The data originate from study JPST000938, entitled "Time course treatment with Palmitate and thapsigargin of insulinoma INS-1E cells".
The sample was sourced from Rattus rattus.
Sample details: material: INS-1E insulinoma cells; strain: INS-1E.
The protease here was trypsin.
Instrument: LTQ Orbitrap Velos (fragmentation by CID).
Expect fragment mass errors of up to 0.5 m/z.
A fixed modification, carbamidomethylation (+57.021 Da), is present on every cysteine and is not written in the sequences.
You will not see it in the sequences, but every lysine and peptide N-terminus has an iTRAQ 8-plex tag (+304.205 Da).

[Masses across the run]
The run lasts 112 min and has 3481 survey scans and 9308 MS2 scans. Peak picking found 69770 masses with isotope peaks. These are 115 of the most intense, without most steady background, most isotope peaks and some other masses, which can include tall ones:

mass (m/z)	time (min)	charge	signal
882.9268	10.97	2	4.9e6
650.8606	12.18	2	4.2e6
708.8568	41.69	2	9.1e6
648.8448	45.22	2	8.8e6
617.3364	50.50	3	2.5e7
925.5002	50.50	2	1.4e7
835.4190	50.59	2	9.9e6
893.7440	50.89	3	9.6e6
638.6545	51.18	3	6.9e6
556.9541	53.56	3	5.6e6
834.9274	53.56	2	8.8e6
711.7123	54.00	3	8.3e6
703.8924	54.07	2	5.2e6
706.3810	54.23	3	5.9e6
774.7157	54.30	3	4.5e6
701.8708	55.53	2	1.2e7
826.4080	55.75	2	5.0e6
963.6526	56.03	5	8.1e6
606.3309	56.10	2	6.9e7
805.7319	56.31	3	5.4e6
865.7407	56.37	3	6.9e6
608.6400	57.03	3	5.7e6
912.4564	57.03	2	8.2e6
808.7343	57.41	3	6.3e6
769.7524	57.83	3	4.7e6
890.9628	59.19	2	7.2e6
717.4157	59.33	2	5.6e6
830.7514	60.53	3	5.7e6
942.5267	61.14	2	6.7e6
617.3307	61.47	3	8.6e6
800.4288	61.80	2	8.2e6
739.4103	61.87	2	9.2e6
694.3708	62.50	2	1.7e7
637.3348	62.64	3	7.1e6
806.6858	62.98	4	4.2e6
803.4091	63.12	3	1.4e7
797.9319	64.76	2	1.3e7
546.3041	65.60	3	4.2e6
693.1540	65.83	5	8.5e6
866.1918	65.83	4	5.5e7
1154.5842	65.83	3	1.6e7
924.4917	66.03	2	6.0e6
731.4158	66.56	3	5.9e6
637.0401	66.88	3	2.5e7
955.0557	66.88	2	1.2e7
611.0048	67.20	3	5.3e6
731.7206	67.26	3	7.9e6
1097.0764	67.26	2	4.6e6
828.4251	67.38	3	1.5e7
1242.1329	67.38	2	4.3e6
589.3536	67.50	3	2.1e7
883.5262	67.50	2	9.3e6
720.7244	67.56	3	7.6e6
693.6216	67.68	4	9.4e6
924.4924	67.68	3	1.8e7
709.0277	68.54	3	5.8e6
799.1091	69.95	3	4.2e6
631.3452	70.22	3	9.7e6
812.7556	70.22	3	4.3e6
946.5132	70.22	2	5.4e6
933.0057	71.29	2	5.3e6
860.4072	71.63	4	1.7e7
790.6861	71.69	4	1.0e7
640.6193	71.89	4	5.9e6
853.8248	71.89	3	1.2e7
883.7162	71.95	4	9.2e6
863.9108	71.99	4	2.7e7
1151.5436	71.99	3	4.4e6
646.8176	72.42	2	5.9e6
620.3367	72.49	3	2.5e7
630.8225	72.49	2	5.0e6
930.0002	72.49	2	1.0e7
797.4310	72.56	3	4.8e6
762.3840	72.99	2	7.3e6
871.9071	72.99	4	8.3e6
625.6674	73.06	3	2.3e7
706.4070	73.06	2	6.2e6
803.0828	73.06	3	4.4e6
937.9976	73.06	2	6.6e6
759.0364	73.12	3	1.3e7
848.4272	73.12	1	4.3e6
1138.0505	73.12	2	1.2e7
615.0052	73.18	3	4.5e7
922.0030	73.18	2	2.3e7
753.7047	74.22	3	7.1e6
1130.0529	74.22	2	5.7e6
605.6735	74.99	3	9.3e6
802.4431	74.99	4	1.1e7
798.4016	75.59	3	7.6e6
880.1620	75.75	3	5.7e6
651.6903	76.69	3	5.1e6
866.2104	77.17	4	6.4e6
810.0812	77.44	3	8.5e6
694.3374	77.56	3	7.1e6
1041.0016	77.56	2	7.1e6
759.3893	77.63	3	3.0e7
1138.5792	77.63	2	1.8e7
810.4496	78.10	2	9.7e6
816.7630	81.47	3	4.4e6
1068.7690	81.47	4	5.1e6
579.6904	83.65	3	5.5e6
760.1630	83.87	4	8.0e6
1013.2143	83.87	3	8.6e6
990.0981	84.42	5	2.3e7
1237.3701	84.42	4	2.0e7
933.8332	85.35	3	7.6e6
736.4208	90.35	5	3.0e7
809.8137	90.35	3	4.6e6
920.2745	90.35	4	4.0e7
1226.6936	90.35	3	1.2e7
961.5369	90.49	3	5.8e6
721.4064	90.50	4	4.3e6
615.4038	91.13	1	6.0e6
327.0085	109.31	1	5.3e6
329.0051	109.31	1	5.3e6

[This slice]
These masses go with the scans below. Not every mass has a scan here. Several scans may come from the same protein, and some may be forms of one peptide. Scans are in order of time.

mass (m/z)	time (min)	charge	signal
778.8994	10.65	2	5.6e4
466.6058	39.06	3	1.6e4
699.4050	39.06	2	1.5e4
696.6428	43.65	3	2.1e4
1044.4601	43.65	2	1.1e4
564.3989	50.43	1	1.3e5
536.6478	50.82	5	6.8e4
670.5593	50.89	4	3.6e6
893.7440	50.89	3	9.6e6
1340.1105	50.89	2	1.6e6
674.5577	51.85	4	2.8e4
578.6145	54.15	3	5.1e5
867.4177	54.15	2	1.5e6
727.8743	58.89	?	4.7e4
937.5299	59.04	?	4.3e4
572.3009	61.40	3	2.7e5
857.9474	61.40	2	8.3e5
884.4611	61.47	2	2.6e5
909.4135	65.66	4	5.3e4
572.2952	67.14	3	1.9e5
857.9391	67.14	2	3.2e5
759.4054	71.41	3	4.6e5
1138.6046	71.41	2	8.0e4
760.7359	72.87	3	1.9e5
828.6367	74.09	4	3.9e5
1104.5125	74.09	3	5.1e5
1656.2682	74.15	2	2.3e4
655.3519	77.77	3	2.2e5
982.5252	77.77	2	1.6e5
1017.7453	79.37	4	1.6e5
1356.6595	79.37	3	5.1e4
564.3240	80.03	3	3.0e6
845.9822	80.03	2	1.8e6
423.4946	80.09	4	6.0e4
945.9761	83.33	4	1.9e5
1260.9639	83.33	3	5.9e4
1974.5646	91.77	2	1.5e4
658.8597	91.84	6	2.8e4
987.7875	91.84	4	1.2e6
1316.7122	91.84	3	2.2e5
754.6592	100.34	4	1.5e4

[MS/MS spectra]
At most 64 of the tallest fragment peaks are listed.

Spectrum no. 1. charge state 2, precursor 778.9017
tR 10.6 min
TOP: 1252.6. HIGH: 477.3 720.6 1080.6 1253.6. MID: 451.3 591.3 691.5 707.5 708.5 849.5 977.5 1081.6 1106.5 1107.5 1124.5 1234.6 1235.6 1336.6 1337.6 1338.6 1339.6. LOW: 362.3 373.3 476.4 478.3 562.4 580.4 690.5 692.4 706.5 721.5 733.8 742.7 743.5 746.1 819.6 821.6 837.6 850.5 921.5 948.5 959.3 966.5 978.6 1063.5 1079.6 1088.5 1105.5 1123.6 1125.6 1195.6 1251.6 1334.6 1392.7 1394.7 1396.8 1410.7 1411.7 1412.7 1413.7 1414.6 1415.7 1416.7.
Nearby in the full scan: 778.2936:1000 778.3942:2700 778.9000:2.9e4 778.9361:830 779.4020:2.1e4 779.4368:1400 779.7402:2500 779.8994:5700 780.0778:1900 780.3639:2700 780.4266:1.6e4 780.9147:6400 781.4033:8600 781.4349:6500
Assignment: GDNEEQEK
Match confidence: 0.99
From: Nuclear cap-binding protein subunit 2 (Ncbp2, B1WC40, Rattus norvegicus)
Peak identities: 477.3 (b2); 1080.6 (y6); 1106.5 (b7); 849.5 (b5); 451.3 (y1); 1081.6 (y6 M+1); 708.5 (y3); 977.5 (b6); 591.3 (b3); 1107.5 (b7 M+1); 691.5 (y3-NH3); 362.3 (b1); 837.6 (y4); 850.5 (b5 M+1); 1063.5 (y6-NH3); 690.5 (y3-H2O); 1195.6 (y7); 562.4 (y2-H2O); 819.6 (y4-H2O); 966.5 (y5); 580.4 (y2); 478.3 (b2 M+1); 948.5 (y5-H2O); 978.6 (b6 M+1); 1088.5 (b7-H2O)

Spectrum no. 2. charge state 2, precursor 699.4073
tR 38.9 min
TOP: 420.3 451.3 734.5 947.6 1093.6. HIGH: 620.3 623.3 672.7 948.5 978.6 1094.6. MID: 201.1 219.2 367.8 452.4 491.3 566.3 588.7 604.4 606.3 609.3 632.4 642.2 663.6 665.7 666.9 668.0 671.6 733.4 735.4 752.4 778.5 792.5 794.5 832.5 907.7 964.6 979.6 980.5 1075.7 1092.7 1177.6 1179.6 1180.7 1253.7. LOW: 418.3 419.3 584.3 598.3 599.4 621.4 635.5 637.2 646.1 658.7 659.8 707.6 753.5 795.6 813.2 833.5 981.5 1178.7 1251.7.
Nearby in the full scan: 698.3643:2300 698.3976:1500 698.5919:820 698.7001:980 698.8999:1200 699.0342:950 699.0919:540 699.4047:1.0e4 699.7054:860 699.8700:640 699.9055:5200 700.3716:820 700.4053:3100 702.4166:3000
Assignment: DAELVDK
Match confidence: 0.99
From: Chromodomain helicase DNA binding protein 1 (Predicted) (Chd1, A6KB55, Rattus norvegicus)
Peak identities: 947.6 (b6); 451.3 (y1); 420.3 (b1); 620.3 (b3); 978.6 (y6); 948.5 (b6 M+1); 733.4 (b4); 832.5 (b5); 979.6 (y6 M+1); 566.3 (y2); 778.5 (y4); 491.3 (b2); 452.4 (y1 M+1); 907.7 (y5); 833.5 (b5 M+1); 621.4 (b3 M+1)

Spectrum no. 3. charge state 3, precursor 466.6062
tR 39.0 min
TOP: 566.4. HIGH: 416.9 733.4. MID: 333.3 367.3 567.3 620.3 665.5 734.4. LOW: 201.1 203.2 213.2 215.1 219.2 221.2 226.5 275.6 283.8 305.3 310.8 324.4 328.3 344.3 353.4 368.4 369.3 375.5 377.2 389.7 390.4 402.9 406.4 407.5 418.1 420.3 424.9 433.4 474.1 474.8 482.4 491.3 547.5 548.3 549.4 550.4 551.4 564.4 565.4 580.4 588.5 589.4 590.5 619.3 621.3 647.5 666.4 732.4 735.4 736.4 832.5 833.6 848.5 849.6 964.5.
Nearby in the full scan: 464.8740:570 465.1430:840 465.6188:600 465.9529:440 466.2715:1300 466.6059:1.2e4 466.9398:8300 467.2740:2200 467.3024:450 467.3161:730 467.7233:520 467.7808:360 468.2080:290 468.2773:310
The same neutral mass as scan 2, at another charge and at about the same time. Shared peaks include that scan's b1, b3, b4, b5 and y2.
Assignment: DAELVDK
Match confidence: 0.99
From: Chromodomain helicase DNA binding protein 1 (Predicted) (Chd1, A6KB55, Rattus norvegicus)
Peak identities: 566.4 (y2); 416.9 (b5 2+); 733.4 (b4); 620.3 (b3); 367.3 (b4 2+); 567.3 (y2 M+1); 333.3 (y3 2+); 665.5 (y3); 734.4 (b4 M+1); 283.8 (y2 2+); 389.7 (y4 2+); 621.3 (b3 M+1); 832.5 (b5); 666.4 (y3 M+1); 420.3 (b1); 833.6 (b5 M+1)

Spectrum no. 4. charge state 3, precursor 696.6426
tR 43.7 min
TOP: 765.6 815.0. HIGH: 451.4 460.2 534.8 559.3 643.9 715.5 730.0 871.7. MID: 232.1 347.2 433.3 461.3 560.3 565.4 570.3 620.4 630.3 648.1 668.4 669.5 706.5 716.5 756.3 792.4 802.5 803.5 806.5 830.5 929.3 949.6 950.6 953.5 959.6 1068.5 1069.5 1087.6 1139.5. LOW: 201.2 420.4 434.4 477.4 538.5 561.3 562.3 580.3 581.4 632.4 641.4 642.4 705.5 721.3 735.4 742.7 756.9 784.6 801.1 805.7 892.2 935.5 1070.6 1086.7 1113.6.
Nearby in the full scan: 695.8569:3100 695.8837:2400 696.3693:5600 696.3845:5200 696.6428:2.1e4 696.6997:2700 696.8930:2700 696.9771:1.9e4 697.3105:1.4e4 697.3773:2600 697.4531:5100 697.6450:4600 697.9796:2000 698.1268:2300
Assignment: DAEDAM(ox)DAM(ox)DGAVLDGR
Match confidence: 0.99
From: Serine/arginine-rich splicing factor 2 (Srsf2, Q6PDU1, Rattus norvegicus)
Peak identities: 765.6 (b12 2+); 815.0 (b13 2+); 730.0 (b11 2+); 460.2 (y4); 534.8 (b7 2+); 871.7 (b14 2+); 559.3 (y5); 643.9 (b9 2+); 806.5 (b5); 802.5 (y8); 347.2 (y3); 949.6 (y9); 570.3 (b8 2+); 560.3 (y5 M+1); 232.1 (y2); 620.4 (b3); 461.3 (y4 M+1); 1139.5 (b8); 1068.5 (b7); 803.5 (y8 M+1); 950.6 (y9 M+1); 630.3 (y6); 953.5 (b6); 1069.5 (b7 M+1); 735.4 (b4); 420.4 (b1); 935.5 (b6-H2O)

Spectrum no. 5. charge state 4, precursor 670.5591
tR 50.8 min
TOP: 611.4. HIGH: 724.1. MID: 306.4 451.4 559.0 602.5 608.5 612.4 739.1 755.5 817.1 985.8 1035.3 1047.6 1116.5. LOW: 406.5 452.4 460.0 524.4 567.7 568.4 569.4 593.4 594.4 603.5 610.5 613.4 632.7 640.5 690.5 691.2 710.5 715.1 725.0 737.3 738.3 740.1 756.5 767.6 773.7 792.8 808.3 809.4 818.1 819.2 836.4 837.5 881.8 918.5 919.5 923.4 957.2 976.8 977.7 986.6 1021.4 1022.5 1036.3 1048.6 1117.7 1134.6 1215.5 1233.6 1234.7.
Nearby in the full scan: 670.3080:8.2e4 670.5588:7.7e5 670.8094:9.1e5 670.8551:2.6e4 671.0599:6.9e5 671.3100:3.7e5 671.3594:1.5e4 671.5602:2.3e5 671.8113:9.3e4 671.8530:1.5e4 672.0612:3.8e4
Assignment: TYADYESVNECM(ox)EGVCK
Match confidence: 0.99
From: Enhancer of rudimentary homolog (Erh, A0A8I6GLN9, Rattus norvegicus)
Peak identities: 611.4 (y2); 724.1 (y9 2+); 755.5 (b4); 451.4 (y1); 608.5 (b8-H2O 2+); 985.8 (b14 2+); 306.4 (y2 2+); 817.1 (y11 2+); 1116.5 (b7-H2O); 1035.3 (b15 2+); 739.1 (b10 2+); 602.5 (y7 2+); 1047.6 (b6); 918.5 (b5); 881.8 (y12 2+); 640.5 (b3); 1233.6 (b8); 756.5 (b4 M+1); 569.4 (b2); 594.4 (y2-NH3); 710.5 (y3); 1117.7 (b7-H2O M+1); 1134.6 (b7); 767.6 (y4); 1048.6 (b6 M+1); 1234.7 (b8 M+1); 406.5 (b1); 919.5 (b5 M+1); 452.4 (y1 M+1); 957.2 (b13 2+)

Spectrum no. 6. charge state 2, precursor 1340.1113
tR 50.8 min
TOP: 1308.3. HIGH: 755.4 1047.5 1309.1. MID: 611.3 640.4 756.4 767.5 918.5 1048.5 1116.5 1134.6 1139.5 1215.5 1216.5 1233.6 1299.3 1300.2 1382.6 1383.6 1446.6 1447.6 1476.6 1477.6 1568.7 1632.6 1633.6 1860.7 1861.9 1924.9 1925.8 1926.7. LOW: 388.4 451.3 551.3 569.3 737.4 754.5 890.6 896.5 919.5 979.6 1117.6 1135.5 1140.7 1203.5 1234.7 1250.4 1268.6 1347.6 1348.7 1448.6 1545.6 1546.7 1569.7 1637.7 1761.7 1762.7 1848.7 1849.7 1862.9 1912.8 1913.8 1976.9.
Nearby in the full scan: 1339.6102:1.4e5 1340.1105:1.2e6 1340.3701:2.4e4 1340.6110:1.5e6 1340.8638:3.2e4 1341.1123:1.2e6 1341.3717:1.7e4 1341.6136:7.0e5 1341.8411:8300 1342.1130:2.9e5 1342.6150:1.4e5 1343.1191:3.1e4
The same neutral mass as scan 5, at another charge and at about the same time. The peaks in common include that scan's b4, b5, b6, b7, b8, y1, y2 and y4.
Assignment: TYADYESVNECM(ox)EGVCK
Match confidence: 0.99
From: Enhancer of rudimentary homolog (Erh, A0A8I6GLN9, Rattus norvegicus)
Peak identities: 755.4 (b4); 1047.5 (b6); 1215.5 (b8-H2O); 1924.9 (y13); 1476.6 (b10); 767.5 (y4); 1446.6 (y9); 756.4 (b4 M+1); 918.5 (b5); 611.3 (y2); 1116.5 (b7-H2O); 1447.6 (y9 M+1); 1632.6 (y11); 1233.6 (b8); 640.4 (b3); 1048.5 (b6 M+1); 1925.8 (y13 M+1); 1134.6 (b7); 1633.6 (y11 M+1); 1477.6 (b10 M+1); 1216.5 (b8-H2O M+1); 569.3 (b2); 1912.8 (b13); 1913.8 (b13 M+1); 1203.5 (y7); 1234.7 (b8 M+1); 919.5 (b5 M+1); 737.4 (b4-H2O); 1135.5 (b7 M+1); 1762.7 (y12 M+1); 1117.6 (b7-H2O M+1); 1347.6 (b9); 1348.7 (b9 M+1); 551.3 (b2-H2O); 451.3 (y1); 1545.6 (y10); 896.5 (y5); 1761.7 (y12); 1546.7 (y10 M+1); 890.6 (a5)

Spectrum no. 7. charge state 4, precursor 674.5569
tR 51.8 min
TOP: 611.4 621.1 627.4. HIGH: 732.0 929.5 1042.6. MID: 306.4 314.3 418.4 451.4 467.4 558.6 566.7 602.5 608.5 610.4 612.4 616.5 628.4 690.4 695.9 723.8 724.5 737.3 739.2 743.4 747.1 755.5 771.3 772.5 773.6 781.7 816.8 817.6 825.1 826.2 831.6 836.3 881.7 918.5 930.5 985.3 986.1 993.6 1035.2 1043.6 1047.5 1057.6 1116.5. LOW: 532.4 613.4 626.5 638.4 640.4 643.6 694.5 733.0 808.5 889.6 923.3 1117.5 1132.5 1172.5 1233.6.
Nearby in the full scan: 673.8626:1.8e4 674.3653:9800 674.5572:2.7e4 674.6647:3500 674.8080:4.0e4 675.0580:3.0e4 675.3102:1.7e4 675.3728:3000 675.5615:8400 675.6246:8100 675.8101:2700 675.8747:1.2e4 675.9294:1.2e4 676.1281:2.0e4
Against scan 6, the neutral mass is about 15.99 Da heavier. Recurring here: that scan's b3, b4, b5, b6, b8, y1 and y2.
Assignment: TYADYESVNECM(diox)EGVCK
Match confidence: 0.85
From: Enhancer of rudimentary homolog (Erh, A0A8I6GLN9, Rattus norvegicus)
Peak identities: 611.4 (y2); 732.0 (y9 2+); 1042.6 (y6-NH3 or b15 2+); 451.4 (y1); 755.5 (b4); 825.1 (y11 2+); 739.2 (b10 2+); 306.4 (y2 2+); 1116.5 (b7-H2O); 993.6 (b14 2+); 918.5 (b5); 1047.5 (b6); 781.7 (y10 2+); 640.4 (b3); 889.6 (y12 2+); 1233.6 (b8); 1117.5 (b7-H2O M+1)

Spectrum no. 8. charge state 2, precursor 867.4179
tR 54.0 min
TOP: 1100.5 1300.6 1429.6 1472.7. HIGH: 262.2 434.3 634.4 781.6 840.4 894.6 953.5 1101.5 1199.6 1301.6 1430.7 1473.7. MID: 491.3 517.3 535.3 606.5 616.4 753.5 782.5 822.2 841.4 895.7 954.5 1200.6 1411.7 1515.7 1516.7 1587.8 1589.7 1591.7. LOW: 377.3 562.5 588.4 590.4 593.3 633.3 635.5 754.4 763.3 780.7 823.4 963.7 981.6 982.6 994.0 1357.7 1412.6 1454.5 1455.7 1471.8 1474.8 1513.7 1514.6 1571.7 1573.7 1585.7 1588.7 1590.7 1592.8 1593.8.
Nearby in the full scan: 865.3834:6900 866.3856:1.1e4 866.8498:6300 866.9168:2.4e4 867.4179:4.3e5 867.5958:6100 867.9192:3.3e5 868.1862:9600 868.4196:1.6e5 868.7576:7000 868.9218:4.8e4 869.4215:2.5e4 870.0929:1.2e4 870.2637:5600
Assignment: ETVFLSCSEDSR
Match confidence: 0.99
From: Methylosome protein WDR77 (Wdr77, Q4QR85, Rattus norvegicus)
Peak identities: 1100.5 (y9); 1300.6 (y11); 1472.7 (b10); 840.4 (y7); 434.3 (b1); 1473.7 (b10 M+1); 262.2 (y2); 953.5 (y8); 781.6 (b4); 1301.6 (y11 M+1); 1101.5 (y9 M+1); 634.4 (b3); 894.6 (b5); 1199.6 (y10); 517.3 (b2-H2O); 616.4 (b3-H2O); 535.3 (b2); 753.5 (y6 or a4); 1200.6 (y10 M+1); 954.5 (y8 M+1); 841.4 (y7 M+1); 782.5 (b4 M+1); 606.5 (a3); 895.7 (b5 M+1); 963.7 (b6-H2O); 1357.7 (b9); 981.6 (b6); 593.3 (y5); 635.5 (b3 M+1); 982.6 (b6 M+1)

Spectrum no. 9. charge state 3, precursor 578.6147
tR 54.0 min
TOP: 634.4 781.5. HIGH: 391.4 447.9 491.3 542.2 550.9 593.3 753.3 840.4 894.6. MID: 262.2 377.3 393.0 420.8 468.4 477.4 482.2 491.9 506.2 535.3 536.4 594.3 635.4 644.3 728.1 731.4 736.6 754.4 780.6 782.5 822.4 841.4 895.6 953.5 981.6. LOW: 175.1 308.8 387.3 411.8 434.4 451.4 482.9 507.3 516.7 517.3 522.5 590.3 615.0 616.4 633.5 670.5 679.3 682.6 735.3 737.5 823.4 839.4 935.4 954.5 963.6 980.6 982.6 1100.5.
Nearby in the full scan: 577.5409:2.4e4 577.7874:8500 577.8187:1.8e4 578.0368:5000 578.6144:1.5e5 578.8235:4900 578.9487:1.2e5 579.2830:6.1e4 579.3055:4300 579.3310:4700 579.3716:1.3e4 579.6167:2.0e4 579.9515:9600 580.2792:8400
Same neutral mass as scan 8, in a different charge state and at about the same time. The peaks in common include that scan's b4, b5, b6, y2, y5, y7, y8 and y9.
Assignment: ETVFLSCSEDSR
Match confidence: 0.99
From: Methylosome protein WDR77 (Wdr77, Q4QR85, Rattus norvegicus)
Peak identities: 781.5 (b4); 634.4 (b3); 447.9 (b5 2+); 840.4 (y7); 593.3 (y5); 753.3 (y6); 491.3 (b6 2+); 550.9 (y9 2+); 894.6 (b5); 391.4 (b4 2+); 420.8 (y7 2+); 377.3 (y3 or y6 2+); 506.2 (y4); 782.5 (b4 M+1); 477.4 (y8 2+); 841.4 (y7 M+1); 262.2 (y2); 635.4 (b3 M+1); 482.2 (b6-H2O 2+); 780.6 (b11 2+); 895.6 (b5 M+1); 754.4 (y6 M+1); 468.4 (y8-H2O 2+); 953.5 (y8); 535.3 (b2); 728.1 (b10-H2O 2+); 594.3 (y5 M+1); 981.6 (b6); 517.3 (b2-H2O); 616.4 (b3-H2O); 735.3 (y6-H2O); 434.4 (b1); 670.5 (b9-H2O 2+); 411.8 (y7-H2O 2+); 935.4 (y8-H2O); 963.6 (b6-H2O); 615.0 (b8 2+); 679.3 (b9 2+); 175.1 (y1); 954.5 (y8 M+1); 982.6 (b6 M+1); 1100.5 (y9)

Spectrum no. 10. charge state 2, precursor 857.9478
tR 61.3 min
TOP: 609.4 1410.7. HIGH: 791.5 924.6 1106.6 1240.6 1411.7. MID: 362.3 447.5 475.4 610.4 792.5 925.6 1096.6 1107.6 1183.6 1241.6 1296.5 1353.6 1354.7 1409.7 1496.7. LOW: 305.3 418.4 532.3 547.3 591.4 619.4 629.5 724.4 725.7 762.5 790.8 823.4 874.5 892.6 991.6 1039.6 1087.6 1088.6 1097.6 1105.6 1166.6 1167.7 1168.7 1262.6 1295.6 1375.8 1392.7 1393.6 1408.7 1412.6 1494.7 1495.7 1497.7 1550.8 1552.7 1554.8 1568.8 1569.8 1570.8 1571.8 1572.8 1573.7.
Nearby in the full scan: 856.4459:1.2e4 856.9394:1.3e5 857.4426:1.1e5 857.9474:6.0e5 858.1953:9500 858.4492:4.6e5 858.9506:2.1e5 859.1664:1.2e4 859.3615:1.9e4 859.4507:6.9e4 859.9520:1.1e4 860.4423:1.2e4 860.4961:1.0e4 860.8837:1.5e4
Assignment: GLGSGDTVDSSIFR
Match confidence: 0.99
From: Signal-induced proliferation-associated 1 like 3 (Sipa1l3, F1LYG2, Rattus norvegicus)
Peak identities: 609.4 (y5); 1106.6 (b9); 924.6 (y8); 791.5 (b6); 1240.6 (y12); 1107.6 (b9 M+1); 610.4 (y5 M+1); 362.3 (b1); 925.6 (y8 M+1); 1241.6 (y12 M+1); 475.4 (b2); 1353.6 (y13); 1096.6 (y10); 447.5 (a2); 792.5 (b6 M+1); 1354.7 (y13 M+1); 1183.6 (y11); 724.4 (y6); 991.6 (b8); 1393.6 (b12); 418.4 (y3-NH3); 1097.6 (y10 M+1); 532.3 (b3); 1166.6 (y11-NH3); 1039.6 (y9); 305.3 (y2-NH3); 823.4 (y7); 619.4 (b4); 874.5 (b7-H2O); 1088.6 (b9-H2O); 892.6 (b7); 1262.6 (b11-H2O); 1375.8 (b12-H2O)

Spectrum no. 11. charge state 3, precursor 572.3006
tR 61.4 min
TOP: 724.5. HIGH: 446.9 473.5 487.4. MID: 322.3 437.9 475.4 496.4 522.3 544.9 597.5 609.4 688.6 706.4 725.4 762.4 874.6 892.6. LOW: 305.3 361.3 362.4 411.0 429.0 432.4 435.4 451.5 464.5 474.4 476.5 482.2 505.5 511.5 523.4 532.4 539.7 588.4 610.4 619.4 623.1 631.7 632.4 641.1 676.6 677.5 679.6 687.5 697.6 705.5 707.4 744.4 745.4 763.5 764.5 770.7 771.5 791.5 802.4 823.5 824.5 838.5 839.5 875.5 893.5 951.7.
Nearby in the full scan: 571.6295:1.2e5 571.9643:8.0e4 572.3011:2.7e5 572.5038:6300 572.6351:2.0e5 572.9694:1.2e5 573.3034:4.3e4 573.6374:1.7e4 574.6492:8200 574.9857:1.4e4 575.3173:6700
Same neutral mass as scan 10, in a different charge state and at about the same time. The peaks in common include scan 10's b2, b3, b4, b6, b7, y5, y6 and y7.
Assignment: GLGSGDTVDSSIFR
Match confidence: 0.99
From: Signal-induced proliferation-associated 1 like 3 (Sipa1l3, F1LYG2, Rattus norvegicus)
Peak identities: 724.5 (y6); 487.4 (b8-H2O 2+); 446.9 (b7 2+); 688.6 (b12-H2O 2+); 725.4 (y6 M+1); 609.4 (y5); 496.4 (b8 2+); 892.6 (b7); 706.4 (y6-H2O); 874.6 (b7-H2O); 322.3 (y2); 522.3 (y4); 475.4 (b2); 437.9 (b7-H2O 2+); 597.5 (b10 2+); 544.9 (b9-H2O 2+); 435.4 (y3); 823.5 (y7); 532.4 (b3); 697.6 (b12 2+); 619.4 (b4); 676.6 (b5); 791.5 (b6); 610.4 (y5 M+1); 875.5 (b7-H2O M+1); 362.4 (b1); 824.5 (y7 M+1); 893.5 (b7 M+1); 523.4 (y4 M+1)

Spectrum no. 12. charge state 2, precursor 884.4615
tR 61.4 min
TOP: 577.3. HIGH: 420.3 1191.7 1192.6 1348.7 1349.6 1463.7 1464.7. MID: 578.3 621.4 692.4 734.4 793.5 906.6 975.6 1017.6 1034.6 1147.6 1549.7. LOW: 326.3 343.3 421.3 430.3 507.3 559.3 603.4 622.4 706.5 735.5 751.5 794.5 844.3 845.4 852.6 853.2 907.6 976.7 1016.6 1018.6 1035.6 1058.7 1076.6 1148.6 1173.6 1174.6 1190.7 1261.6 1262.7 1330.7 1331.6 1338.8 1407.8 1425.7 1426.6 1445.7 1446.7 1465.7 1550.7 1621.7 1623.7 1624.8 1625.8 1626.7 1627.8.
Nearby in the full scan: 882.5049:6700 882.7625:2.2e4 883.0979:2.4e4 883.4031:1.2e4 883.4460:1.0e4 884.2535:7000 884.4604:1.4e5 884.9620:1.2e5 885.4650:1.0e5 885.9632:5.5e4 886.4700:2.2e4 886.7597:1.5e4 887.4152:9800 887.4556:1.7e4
Assignment: DSNLQLTDFSPAR
Match confidence: 0.99
From: Actin maturation protease (Actmap, A0A0G2JWN4, Rattus norvegicus)
Peak identities: 577.3 (y5); 1191.7 (b8); 1348.7 (y12); 420.3 (b1); 1349.6 (y12 M+1); 1192.6 (b8 M+1); 578.3 (y5 M+1); 621.4 (b3); 793.5 (y7); 906.6 (y8); 1034.6 (y9); 734.4 (b4); 1147.6 (y10); 692.4 (y6); 1017.6 (y9-NH3); 975.6 (b6); 1174.6 (b8-NH3); 1035.6 (y9 M+1); 559.3 (y5-H2O); 907.6 (y8 M+1); 1261.6 (y11); 1173.6 (b8-H2O); 706.5 (a4); 430.3 (y4); 343.3 (y3); 1148.6 (y10 M+1); 326.3 (y3-NH3); 507.3 (b2); 1425.7 (b10); 1338.8 (b9); 794.5 (y7 M+1); 1016.6 (y9-H2O); 1076.6 (b7); 976.7 (b6 M+1); 1407.8 (b10-H2O); 622.4 (b3 M+1); 1426.6 (b10 M+1); 1331.6 (y12-NH3); 603.4 (b3-H2O); 1262.7 (y11 M+1); 735.5 (b4 M+1); 1018.6 (y9-NH3 M+1); 421.3 (b1 M+1); 1058.7 (b7-H2O); 1330.7 (y12-H2O)

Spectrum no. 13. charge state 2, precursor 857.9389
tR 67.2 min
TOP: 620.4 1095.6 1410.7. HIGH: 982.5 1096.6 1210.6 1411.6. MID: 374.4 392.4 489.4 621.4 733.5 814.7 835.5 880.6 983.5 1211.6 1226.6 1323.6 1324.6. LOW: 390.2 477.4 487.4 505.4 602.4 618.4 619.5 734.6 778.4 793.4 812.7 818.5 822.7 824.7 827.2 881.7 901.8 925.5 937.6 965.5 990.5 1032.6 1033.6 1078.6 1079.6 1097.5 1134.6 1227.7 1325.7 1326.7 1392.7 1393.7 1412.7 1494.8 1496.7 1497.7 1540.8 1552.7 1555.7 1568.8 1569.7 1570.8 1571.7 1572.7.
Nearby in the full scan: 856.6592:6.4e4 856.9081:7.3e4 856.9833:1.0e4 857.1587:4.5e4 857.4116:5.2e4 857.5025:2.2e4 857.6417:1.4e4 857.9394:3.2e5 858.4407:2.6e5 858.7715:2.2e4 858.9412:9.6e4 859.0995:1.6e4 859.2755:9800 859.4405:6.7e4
Assignment: SLDLFGCEVTNR
Match confidence: 0.99
From: Acidic leucine-rich nuclear phosphoprotein 32 family member B (Anp32b, Q9EST6, Rattus norvegicus)
Peak identities: 1095.6 (y9); 620.4 (b3); 1096.6 (y9 M+1); 982.5 (y8); 1210.6 (y10); 835.5 (y7); 1323.6 (y11); 733.5 (b4); 1211.6 (y10 M+1); 880.6 (b5); 489.4 (y4); 621.4 (b3 M+1); 983.5 (y8 M+1); 1226.6 (b8); 1324.6 (y11 M+1); 392.4 (b1); 778.4 (y6); 602.4 (b3-H2O); 818.5 (y7-NH3); 487.4 (b2-H2O); 505.4 (b2); 618.4 (y5); 1078.6 (y9-NH3); 734.6 (b4 M+1); 937.6 (b6); 881.7 (b5 M+1); 390.2 (y3); 1227.7 (b8 M+1); 477.4 (a2); 965.5 (y8-NH3); 1540.8 (b11)

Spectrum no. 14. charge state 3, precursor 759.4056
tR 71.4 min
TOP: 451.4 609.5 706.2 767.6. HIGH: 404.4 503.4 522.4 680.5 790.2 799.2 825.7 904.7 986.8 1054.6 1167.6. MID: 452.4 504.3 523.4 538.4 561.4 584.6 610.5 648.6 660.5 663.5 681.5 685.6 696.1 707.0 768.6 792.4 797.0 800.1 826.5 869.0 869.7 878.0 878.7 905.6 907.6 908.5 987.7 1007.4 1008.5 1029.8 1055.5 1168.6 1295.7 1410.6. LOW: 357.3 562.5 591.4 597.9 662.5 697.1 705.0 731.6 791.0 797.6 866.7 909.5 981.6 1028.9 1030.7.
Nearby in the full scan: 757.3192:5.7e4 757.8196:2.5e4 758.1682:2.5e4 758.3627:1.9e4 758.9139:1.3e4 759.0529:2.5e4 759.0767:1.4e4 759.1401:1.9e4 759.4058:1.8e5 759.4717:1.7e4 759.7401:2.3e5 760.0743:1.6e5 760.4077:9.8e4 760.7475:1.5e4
Assignment: VVCEDFLQDVSASAK
Match confidence: 0.99
From: Poly [ADP-ribose] polymerase 1 (Parp1, P27008, Rattus norvegicus)
Peak identities: 706.2 (b9 2+); 609.5 (y3); 451.4 (y1); 767.6 (y5); 522.4 (y2); 680.5 (y4); 799.2 (b11 2+); 825.7 (b12-H2O 2+); 1054.6 (b6); 790.2 (b11-H2O 2+); 1167.6 (b7); 404.4 (b1); 503.4 (b2); 904.7 (b14-H2O 2+); 1168.6 (b7 M+1); 610.5 (y3 M+1); 768.6 (y5 M+1); 584.6 (b7 2+); 1055.5 (b6 M+1); 648.6 (b8 2+); 907.6 (b5); 878.0 (b13 2+); 685.6 (y10 2+); 869.0 (b13-H2O 2+); 452.4 (y1 M+1); 1410.6 (b9); 504.3 (b2 M+1); 523.4 (y2 M+1); 1295.7 (b8); 681.5 (y4 M+1); 663.5 (b3); 792.4 (b4); 662.5 (y4-H2O); 981.6 (y7); 866.7 (y6); 591.4 (y3-H2O)

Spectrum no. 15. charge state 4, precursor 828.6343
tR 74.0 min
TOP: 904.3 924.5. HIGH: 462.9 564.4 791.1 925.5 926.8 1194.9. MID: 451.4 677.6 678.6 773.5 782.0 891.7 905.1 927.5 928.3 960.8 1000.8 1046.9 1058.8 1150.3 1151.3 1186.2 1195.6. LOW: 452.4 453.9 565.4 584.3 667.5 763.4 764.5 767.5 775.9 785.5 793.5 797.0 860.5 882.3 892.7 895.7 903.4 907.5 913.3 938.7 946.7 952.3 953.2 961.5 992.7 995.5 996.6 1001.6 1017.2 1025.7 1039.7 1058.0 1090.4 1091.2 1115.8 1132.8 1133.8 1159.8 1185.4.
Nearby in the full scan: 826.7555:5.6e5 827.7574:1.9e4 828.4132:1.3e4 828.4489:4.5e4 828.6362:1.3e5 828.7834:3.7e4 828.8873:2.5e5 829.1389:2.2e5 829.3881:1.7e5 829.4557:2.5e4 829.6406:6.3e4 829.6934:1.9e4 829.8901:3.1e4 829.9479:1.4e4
Assignment: YLENQTFRFDYAFDDSAPNEM(ox)VYR
Match confidence: 0.90
From: Kinesin-like protein KIF2A (Kif2a, Q9WV63, Rattus norvegicus)
Peak identities: 924.5 (y7); 925.5 (y7 M+1); 926.8 (b12 2+); 1194.9 (b17 2+); 462.9 (y7 2+); 1000.8 (b13 2+); 891.7 (b11 2+); 1150.3 (b16-H2O 2+); 1115.8 (b15 2+); 1058.0 (b14 2+); 995.5 (y8); 584.3 (y4); 996.6 (y8 M+1); 907.5 (y7-NH3)

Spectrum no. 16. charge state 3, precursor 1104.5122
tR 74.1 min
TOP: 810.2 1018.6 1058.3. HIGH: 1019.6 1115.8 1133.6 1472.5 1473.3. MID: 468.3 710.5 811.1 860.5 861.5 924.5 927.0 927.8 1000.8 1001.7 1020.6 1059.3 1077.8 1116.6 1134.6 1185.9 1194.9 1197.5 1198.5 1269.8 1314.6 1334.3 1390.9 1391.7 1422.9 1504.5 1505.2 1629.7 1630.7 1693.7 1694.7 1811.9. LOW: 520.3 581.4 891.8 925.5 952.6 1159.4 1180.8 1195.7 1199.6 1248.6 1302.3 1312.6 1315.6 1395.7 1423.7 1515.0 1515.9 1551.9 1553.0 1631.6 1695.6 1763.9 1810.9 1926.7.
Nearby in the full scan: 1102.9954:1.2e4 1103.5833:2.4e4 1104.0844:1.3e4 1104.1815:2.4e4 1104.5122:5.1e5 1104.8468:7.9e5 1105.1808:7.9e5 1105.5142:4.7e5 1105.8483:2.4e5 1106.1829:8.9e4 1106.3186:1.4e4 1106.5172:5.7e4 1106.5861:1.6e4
Same neutral mass as scan 15, at another charge and at about the same time. Recurring here: scan 15's b11 2+, b12 2+, b13 2+, b14 2+, b15 2+, b17 2+ and y7.
Assignment: YLENQTFRFDYAFDDSAPNEM(ox)VYR
Match confidence: 0.99
From: Kinesin-like protein KIF2A (Kif2a, Q9WV63, Rattus norvegicus)
Peak identities: 1058.3 (b14 2+); 810.2 (b10 2+); 1115.8 (b15 2+); 1194.9 (b17 2+); 1197.5 (y10); 468.3 (b1); 1693.7 (y14); 1694.7 (y14 M+1); 710.5 (b3); 1000.8 (b13 2+); 924.5 (y7); 1422.9 (y23 2+); 927.0 (b12 2+); 1198.5 (y10 M+1); 891.8 (b11 2+); 1312.6 (y11); 925.5 (y7 M+1); 581.4 (b2); 1763.9 (b11-H2O); 1180.8 (y19 2+); 1159.4 (b16 2+); 952.6 (b5)

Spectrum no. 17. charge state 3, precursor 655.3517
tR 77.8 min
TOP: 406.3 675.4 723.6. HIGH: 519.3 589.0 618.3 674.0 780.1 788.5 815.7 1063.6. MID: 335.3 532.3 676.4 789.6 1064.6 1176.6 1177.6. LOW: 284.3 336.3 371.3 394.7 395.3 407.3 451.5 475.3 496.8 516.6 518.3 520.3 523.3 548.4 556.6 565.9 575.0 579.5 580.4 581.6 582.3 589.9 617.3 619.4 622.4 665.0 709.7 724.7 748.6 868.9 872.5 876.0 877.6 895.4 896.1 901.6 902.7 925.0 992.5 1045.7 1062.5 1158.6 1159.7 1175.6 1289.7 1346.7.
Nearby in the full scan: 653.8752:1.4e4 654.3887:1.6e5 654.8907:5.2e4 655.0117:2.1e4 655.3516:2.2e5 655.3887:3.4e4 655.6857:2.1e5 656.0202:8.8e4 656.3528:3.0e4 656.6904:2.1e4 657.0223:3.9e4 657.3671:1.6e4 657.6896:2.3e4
Assignment: GLGTDEDAIIGVLACR
Match confidence: 0.99
From: Annexin A4 (Anxa4, P55260, Rattus norvegicus)
Peak identities: 675.4 (y6); 723.6 (b12 2+); 406.3 (y3); 674.0 (b11 2+); 589.0 (b9 2+); 780.1 (b13 2+); 1063.6 (b8); 519.3 (y4); 618.3 (y5); 815.7 (b14 2+); 788.5 (y7); 1176.6 (b9); 532.3 (b3 or b8 2+); 335.3 (y2); 676.4 (y6 M+1); 1064.6 (b8 M+1); 789.6 (y7 M+1); 1177.6 (b9 M+1); 520.3 (y4 M+1); 407.3 (y3 M+1); 619.4 (y5 M+1); 496.8 (b7 2+); 475.3 (b2); 451.5 (y8 2+); 394.7 (y7 2+); 992.5 (b7); 1158.6 (b9-H2O); 901.6 (y8); 1289.7 (b10); 1159.7 (b9-H2O M+1); 902.7 (y8 M+1)

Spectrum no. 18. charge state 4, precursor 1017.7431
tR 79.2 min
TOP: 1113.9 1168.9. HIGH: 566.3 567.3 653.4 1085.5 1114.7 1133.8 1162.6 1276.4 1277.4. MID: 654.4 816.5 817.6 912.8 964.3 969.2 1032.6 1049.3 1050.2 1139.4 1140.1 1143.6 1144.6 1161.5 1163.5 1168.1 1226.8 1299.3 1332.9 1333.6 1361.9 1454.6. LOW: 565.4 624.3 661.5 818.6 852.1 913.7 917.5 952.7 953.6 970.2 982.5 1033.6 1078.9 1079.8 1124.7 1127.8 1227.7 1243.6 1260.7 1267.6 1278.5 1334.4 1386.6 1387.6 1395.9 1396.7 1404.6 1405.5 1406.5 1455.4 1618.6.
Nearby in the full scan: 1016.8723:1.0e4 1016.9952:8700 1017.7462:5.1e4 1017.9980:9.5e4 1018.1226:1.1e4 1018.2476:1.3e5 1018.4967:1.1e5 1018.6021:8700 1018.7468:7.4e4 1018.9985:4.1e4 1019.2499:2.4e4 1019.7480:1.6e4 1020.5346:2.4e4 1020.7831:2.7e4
Assignment: QLDGQSSQVYEAGRLCEPEVLGSVEDTYSPFFR
Match confidence: 0.90
From: Zinc finger CCCH domain-containing protein 14 (Zc3h14, Q7TMD5, Rattus norvegicus)
Peak identities: 1113.9 (b17 2+); 566.3 (y4); 653.4 (y5); 1276.4 (b20 2+); 1049.3 (b16 2+); 654.4 (y5 M+1); 1332.9 (b21 2+); 969.2 (b15 2+); 1161.5 (y9); 1143.6 (y9-H2O); 816.5 (y6); 1226.8 (b19 2+); 1032.6 (y8); 1454.6 (b24 2+); 912.8 (b14 2+); 1144.6 (y9-H2O M+1); 817.6 (y6 M+1); 917.5 (y7); 1033.6 (y8 M+1); 1243.6 (y10-NH3); 661.5 (b3); 1387.6 (y12-NH3); 1260.7 (y10); 1386.6 (y12-H2O)

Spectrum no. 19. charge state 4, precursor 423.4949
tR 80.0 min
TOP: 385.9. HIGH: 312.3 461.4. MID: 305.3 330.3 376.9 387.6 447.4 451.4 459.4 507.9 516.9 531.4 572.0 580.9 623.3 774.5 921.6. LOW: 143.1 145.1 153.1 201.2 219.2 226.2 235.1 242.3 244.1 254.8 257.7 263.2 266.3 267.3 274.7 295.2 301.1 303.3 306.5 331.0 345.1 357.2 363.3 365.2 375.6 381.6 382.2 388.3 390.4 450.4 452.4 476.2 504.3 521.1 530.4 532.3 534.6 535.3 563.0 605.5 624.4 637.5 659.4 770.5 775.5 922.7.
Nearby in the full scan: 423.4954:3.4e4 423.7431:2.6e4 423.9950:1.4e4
Assignment: LLQDFFN(deam)GK
Match confidence: 0.99
From: Heat shock cognate 71 kDa protein (Hspa8, P63018, Rattus norvegicus) (or a close relative)
Peak identities: 385.9 (y4 2+); 312.3 (y3 2+); 461.4 (b5 2+); 531.4 (b2); 774.5 (b4); 387.6 (b4 2+); 516.9 (y6 2+); 580.9 (y7 2+); 623.3 (y3); 459.4 (y5 2+); 507.9 (y6-H2O 2+); 451.4 (y1); 921.6 (b5); 572.0 (y7-H2O 2+); 330.3 (b3 2+); 266.3 (b2 2+); 390.4 (a1); 637.5 (y8 2+); 775.5 (b4 M+1); 659.4 (b3); 532.3 (b2 M+1); 226.2 (y1 2+); 922.7 (b5 M+1); 770.5 (y4); 624.4 (y3 M+1)

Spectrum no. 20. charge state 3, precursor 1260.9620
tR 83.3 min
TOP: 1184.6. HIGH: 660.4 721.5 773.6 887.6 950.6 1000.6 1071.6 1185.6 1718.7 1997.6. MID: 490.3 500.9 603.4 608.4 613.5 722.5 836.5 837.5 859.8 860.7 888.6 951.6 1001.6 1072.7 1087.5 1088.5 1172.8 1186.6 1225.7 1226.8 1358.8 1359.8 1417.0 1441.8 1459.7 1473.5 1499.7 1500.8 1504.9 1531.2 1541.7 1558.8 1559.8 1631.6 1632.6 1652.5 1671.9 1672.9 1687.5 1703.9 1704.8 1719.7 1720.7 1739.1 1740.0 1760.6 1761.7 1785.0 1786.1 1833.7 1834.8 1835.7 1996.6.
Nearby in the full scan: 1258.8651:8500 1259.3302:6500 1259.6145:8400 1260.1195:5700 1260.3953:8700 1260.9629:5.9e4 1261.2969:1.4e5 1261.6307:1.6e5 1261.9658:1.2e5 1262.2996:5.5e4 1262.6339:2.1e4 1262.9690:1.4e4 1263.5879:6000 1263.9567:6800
Assignment: AGGLGINLATADTVIIYDSDW(diox)NPHNDIQAFSR
Match confidence: 0.85
From: Chromodomain-helicase-DNA-binding protein 4 (Chd4, E9PU01, Rattus norvegicus)
Peak identities: 1184.6 (y10); 1185.6 (y10 M+1); 721.5 (y6); 950.6 (y8); 1071.6 (b9); 1000.6 (b8); 887.6 (b7); 773.6 (b6); 660.4 (b5); 1718.7 (y14); 836.5 (y7); 1719.7 (y14 M+1); 1072.7 (b9 M+1); 1358.8 (b12); 608.4 (y5); 951.6 (y8 M+1); 603.4 (b4); 1558.8 (b14); 1834.8 (y15 M+1); 722.5 (y6 M+1); 1786.1 (b16 M+1); 1785.0 (b16); 1833.7 (y15); 500.9 (b8 2+); 1087.5 (y9); 1531.2 (b26 2+); 1559.8 (b14 M+1); 1671.9 (b15); 1359.8 (b12 M+1); 888.6 (b7 M+1); 1500.8 (y12-NH3 M+1); 1225.7 (b11-H2O); 1001.6 (b8 M+1); 859.8 (y14 2+); 1473.5 (b25 2+); 1760.6 (b30 2+); 1499.7 (y12-NH3); 1631.6 (y13); 1172.8 (b10); 1088.5 (y9 M+1); 837.5 (y7 M+1); 1459.7 (b13); 490.3 (b3); 1441.8 (b13-H2O); 1632.6 (y13 M+1); 1504.9 (y26 2+)

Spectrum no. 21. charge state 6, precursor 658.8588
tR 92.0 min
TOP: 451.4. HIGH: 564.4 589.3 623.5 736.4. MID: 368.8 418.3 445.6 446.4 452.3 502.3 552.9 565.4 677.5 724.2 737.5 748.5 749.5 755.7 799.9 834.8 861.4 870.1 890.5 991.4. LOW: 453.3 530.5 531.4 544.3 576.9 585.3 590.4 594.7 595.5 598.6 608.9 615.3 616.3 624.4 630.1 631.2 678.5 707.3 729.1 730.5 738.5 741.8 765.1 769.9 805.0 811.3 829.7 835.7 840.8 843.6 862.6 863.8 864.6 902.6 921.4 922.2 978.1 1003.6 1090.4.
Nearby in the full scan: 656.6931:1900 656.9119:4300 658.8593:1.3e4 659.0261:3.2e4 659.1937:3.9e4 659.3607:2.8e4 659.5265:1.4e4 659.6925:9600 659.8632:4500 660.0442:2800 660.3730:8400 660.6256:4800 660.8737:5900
Assignment: LGGGM(ox)PGLGQGPPTDAPAVDTAEQVYISSLALLK
Match confidence: 0.90
From: Proteasome (Prosome, macropain) 26S subunit, non-ATPase, 14 (Psmd14, A0A0G2JZJ1, Rattus norvegicus)
Peak identities: 451.4 (y1); 736.4 (b5); 564.4 (y2); 623.5 (b11 2+); 589.3 (b4); 677.5 (y3); 748.5 (y4); 452.3 (y1 M+1); 565.4 (y2 M+1); 737.5 (b5 M+1); 870.1 (y13 2+); 418.3 (b1); 749.5 (y4 M+1); 861.4 (y5); 890.5 (b7); 678.5 (y3 M+1); 862.6 (y5 M+1); 1003.6 (b8); 590.4 (b4 M+1); 730.5 (y4-H2O); 978.1 (y15 2+); 843.6 (y5-H2O)

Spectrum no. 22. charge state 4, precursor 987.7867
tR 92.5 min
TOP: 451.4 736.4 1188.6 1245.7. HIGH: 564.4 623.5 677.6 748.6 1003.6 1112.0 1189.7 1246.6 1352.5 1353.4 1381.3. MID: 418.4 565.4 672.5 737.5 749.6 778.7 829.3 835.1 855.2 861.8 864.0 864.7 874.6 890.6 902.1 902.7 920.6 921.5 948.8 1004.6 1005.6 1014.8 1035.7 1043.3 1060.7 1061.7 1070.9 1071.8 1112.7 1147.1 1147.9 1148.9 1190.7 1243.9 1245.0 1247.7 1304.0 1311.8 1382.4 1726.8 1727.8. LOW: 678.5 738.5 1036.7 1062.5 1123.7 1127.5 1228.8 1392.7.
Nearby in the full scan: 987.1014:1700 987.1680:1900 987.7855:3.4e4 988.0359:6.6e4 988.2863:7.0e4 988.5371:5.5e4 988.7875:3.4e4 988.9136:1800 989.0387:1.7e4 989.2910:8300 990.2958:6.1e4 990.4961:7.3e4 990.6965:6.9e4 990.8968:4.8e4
Same neutral mass as scan 21, in a different charge state and at about the same time. Recurring here: scan 21's b7, b8, b11 2+, y1, y2, y3, y4 and y5.
Assignment: LGGGM(ox)PGLGQGPPTDAPAVDTAEQVYISSLALLK
Match confidence: 0.99
From: Proteasome (Prosome, macropain) 26S subunit, non-ATPase, 14 (Psmd14, A0A0G2JZJ1, Rattus norvegicus)
Peak identities: 736.4 (b5); 1245.7 (b11); 1188.6 (b10); 451.4 (y1); 1112.0 (y18 2+); 1246.6 (b11 M+1); 1189.7 (b10 M+1); 748.6 (y4); 623.5 (b11 2+); 564.4 (y2); 1352.5 (y23 2+); 1003.6 (b8); 677.6 (y3); 737.5 (b5 M+1); 920.6 (y14 2+); 1060.7 (b9); 749.6 (y4 M+1); 1004.6 (b8 M+1); 1035.7 (y7); 418.4 (b1); 565.4 (y2 M+1); 1061.7 (b9 M+1); 1147.1 (y19 2+); 890.6 (b7); 1726.8 (b16); 1304.0 (y22 2+); 861.8 (y5); 948.8 (y6); 1311.8 (y9); 1727.8 (b16 M+1); 1036.7 (y7 M+1); 678.5 (y3 M+1)

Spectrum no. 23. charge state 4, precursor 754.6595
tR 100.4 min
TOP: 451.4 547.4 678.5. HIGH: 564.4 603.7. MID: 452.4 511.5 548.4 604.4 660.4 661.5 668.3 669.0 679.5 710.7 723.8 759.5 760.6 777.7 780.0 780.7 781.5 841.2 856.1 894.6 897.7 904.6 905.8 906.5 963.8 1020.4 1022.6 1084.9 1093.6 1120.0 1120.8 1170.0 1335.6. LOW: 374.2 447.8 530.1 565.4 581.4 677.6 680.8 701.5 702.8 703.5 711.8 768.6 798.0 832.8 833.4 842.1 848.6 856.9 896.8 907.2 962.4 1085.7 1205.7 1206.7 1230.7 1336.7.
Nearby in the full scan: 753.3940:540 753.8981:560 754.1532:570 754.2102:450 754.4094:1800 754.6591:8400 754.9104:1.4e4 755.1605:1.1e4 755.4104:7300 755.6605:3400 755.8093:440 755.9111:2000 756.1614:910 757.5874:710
Assignment: M(ox)ESILQALESIQM(ox)DLEAVNIK
Match confidence: 0.99
From: Testis-specific Y-encoded-like protein 2 (Tspyl2, A0A096MJ32, Rattus norvegicus)
Peak identities: 547.4 (b7 2+ or y2-NH3); 451.4 (y1); 678.5 (y3); 603.7 (y8 2+); 564.4 (y2); 905.8 (y13 2+ or b13 2+); 841.2 (y12 2+); 781.5 (b4); 679.5 (y3 M+1); 759.5 (y4-H2O or b11-H2O 2+); 661.5 (y3-NH3); 963.8 (b14 2+); 660.4 (y3-H2O); 1093.6 (b7); 668.3 (b3); 894.6 (b5); 1022.6 (b6); 1084.9 (b16 2+); 1170.0 (b18 2+); 1020.4 (b15 2+); 1120.0 (b17 2+); 777.7 (y4); 1206.7 (b8); 848.6 (y5); 565.4 (y2 M+1); 962.4 (y14 2+); 581.4 (b2); 1205.7 (y8); 768.6 (b11 2+)

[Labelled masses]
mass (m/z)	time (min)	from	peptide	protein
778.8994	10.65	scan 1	GDNEEQEK	Ncbp2
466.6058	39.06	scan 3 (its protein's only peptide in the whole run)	DAELVDK	Chd1 (rests on one peptide)
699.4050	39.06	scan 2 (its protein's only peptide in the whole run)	DAELVDK	Chd1 (rests on one peptide)
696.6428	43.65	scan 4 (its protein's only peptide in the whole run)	DAEDAM(ox)DAM(ox)DGAVLDGR	Srsf2 (rests on one peptide)
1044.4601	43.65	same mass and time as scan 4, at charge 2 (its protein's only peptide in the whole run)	DAEDAM(ox)DAM(ox)DGAVLDGR	Srsf2 (rests on one peptide)
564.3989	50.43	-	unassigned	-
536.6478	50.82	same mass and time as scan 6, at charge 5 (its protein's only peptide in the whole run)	TYADYESVNECM(ox)EGVCK	Erh (rests on one peptide)
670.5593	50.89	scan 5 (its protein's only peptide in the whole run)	TYADYESVNECM(ox)EGVCK	Erh (rests on one peptide)
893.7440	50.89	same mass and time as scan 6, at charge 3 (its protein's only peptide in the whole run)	TYADYESVNECM(ox)EGVCK	Erh (rests on one peptide)
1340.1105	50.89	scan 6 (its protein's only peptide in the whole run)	TYADYESVNECM(ox)EGVCK	Erh (rests on one peptide)
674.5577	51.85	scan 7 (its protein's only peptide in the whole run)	TYADYESVNECM(diox)EGVCK	Erh (rests on one peptide)
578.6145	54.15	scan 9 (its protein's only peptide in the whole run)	ETVFLSCSEDSR	Wdr77 (rests on one peptide)
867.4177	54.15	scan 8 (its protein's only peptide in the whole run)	ETVFLSCSEDSR	Wdr77 (rests on one peptide)
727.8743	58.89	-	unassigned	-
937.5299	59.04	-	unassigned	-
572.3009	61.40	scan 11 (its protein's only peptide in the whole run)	GLGSGDTVDSSIFR	Sipa1l3 (rests on one peptide)
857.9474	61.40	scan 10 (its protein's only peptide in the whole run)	GLGSGDTVDSSIFR	Sipa1l3 (rests on one peptide)
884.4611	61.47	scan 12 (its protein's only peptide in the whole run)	DSNLQLTDFSPAR	Actmap (rests on one peptide)
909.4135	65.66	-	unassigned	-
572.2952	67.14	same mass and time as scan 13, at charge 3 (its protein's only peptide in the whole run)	SLDLFGCEVTNR	Anp32b (rests on one peptide)
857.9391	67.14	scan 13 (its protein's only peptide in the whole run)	SLDLFGCEVTNR	Anp32b (rests on one peptide)
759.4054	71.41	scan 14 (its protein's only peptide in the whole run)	VVCEDFLQDVSASAK	Parp1 (rests on one peptide)
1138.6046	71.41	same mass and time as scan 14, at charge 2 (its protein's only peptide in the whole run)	VVCEDFLQDVSASAK	Parp1 (rests on one peptide)
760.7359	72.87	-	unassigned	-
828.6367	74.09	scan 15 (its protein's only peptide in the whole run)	YLENQTFRFDYAFDDSAPNEM(ox)VYR	Kif2a (rests on one peptide)
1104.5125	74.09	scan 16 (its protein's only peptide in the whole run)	YLENQTFRFDYAFDDSAPNEM(ox)VYR	Kif2a (rests on one peptide)
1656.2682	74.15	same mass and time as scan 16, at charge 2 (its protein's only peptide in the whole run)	YLENQTFRFDYAFDDSAPNEM(ox)VYR	Kif2a (rests on one peptide)
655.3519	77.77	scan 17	GLGTDEDAIIGVLACR	Anxa4
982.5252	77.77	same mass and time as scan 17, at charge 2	GLGTDEDAIIGVLACR	Anxa4
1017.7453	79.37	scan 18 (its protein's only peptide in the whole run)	QLDGQSSQVYEAGRLCEPEVLGSVEDTYSPFFR	Zc3h14 (rests on one peptide)
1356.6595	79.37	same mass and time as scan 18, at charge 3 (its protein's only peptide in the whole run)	QLDGQSSQVYEAGRLCEPEVLGSVEDTYSPFFR	Zc3h14 (rests on one peptide)
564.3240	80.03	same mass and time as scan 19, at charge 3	LLQDFFN(deam)GK	Hspa8 (or a close relative)
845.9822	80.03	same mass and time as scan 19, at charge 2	LLQDFFN(deam)GK	Hspa8 (or a close relative)
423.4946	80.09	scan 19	LLQDFFN(deam)GK	Hspa8 (or a close relative)
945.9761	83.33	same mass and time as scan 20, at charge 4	AGGLGINLATADTVIIYDSDW(diox)NPHNDIQAFSR	Chd4
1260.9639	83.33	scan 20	AGGLGINLATADTVIIYDSDW(diox)NPHNDIQAFSR	Chd4
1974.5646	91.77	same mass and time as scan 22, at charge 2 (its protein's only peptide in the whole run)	LGGGM(ox)PGLGQGPPTDAPAVDTAEQVYISSLALLK	Psmd14 (rests on one peptide)
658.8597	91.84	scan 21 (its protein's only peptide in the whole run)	LGGGM(ox)PGLGQGPPTDAPAVDTAEQVYISSLALLK	Psmd14 (rests on one peptide)
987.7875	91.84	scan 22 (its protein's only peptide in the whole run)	LGGGM(ox)PGLGQGPPTDAPAVDTAEQVYISSLALLK	Psmd14 (rests on one peptide)
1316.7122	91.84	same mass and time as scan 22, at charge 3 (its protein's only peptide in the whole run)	LGGGM(ox)PGLGQGPPTDAPAVDTAEQVYISSLALLK	Psmd14 (rests on one peptide)
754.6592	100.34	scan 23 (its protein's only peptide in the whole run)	M(ox)ESILQALESIQM(ox)DLEAVNIK	Tspyl2 (rests on one peptide)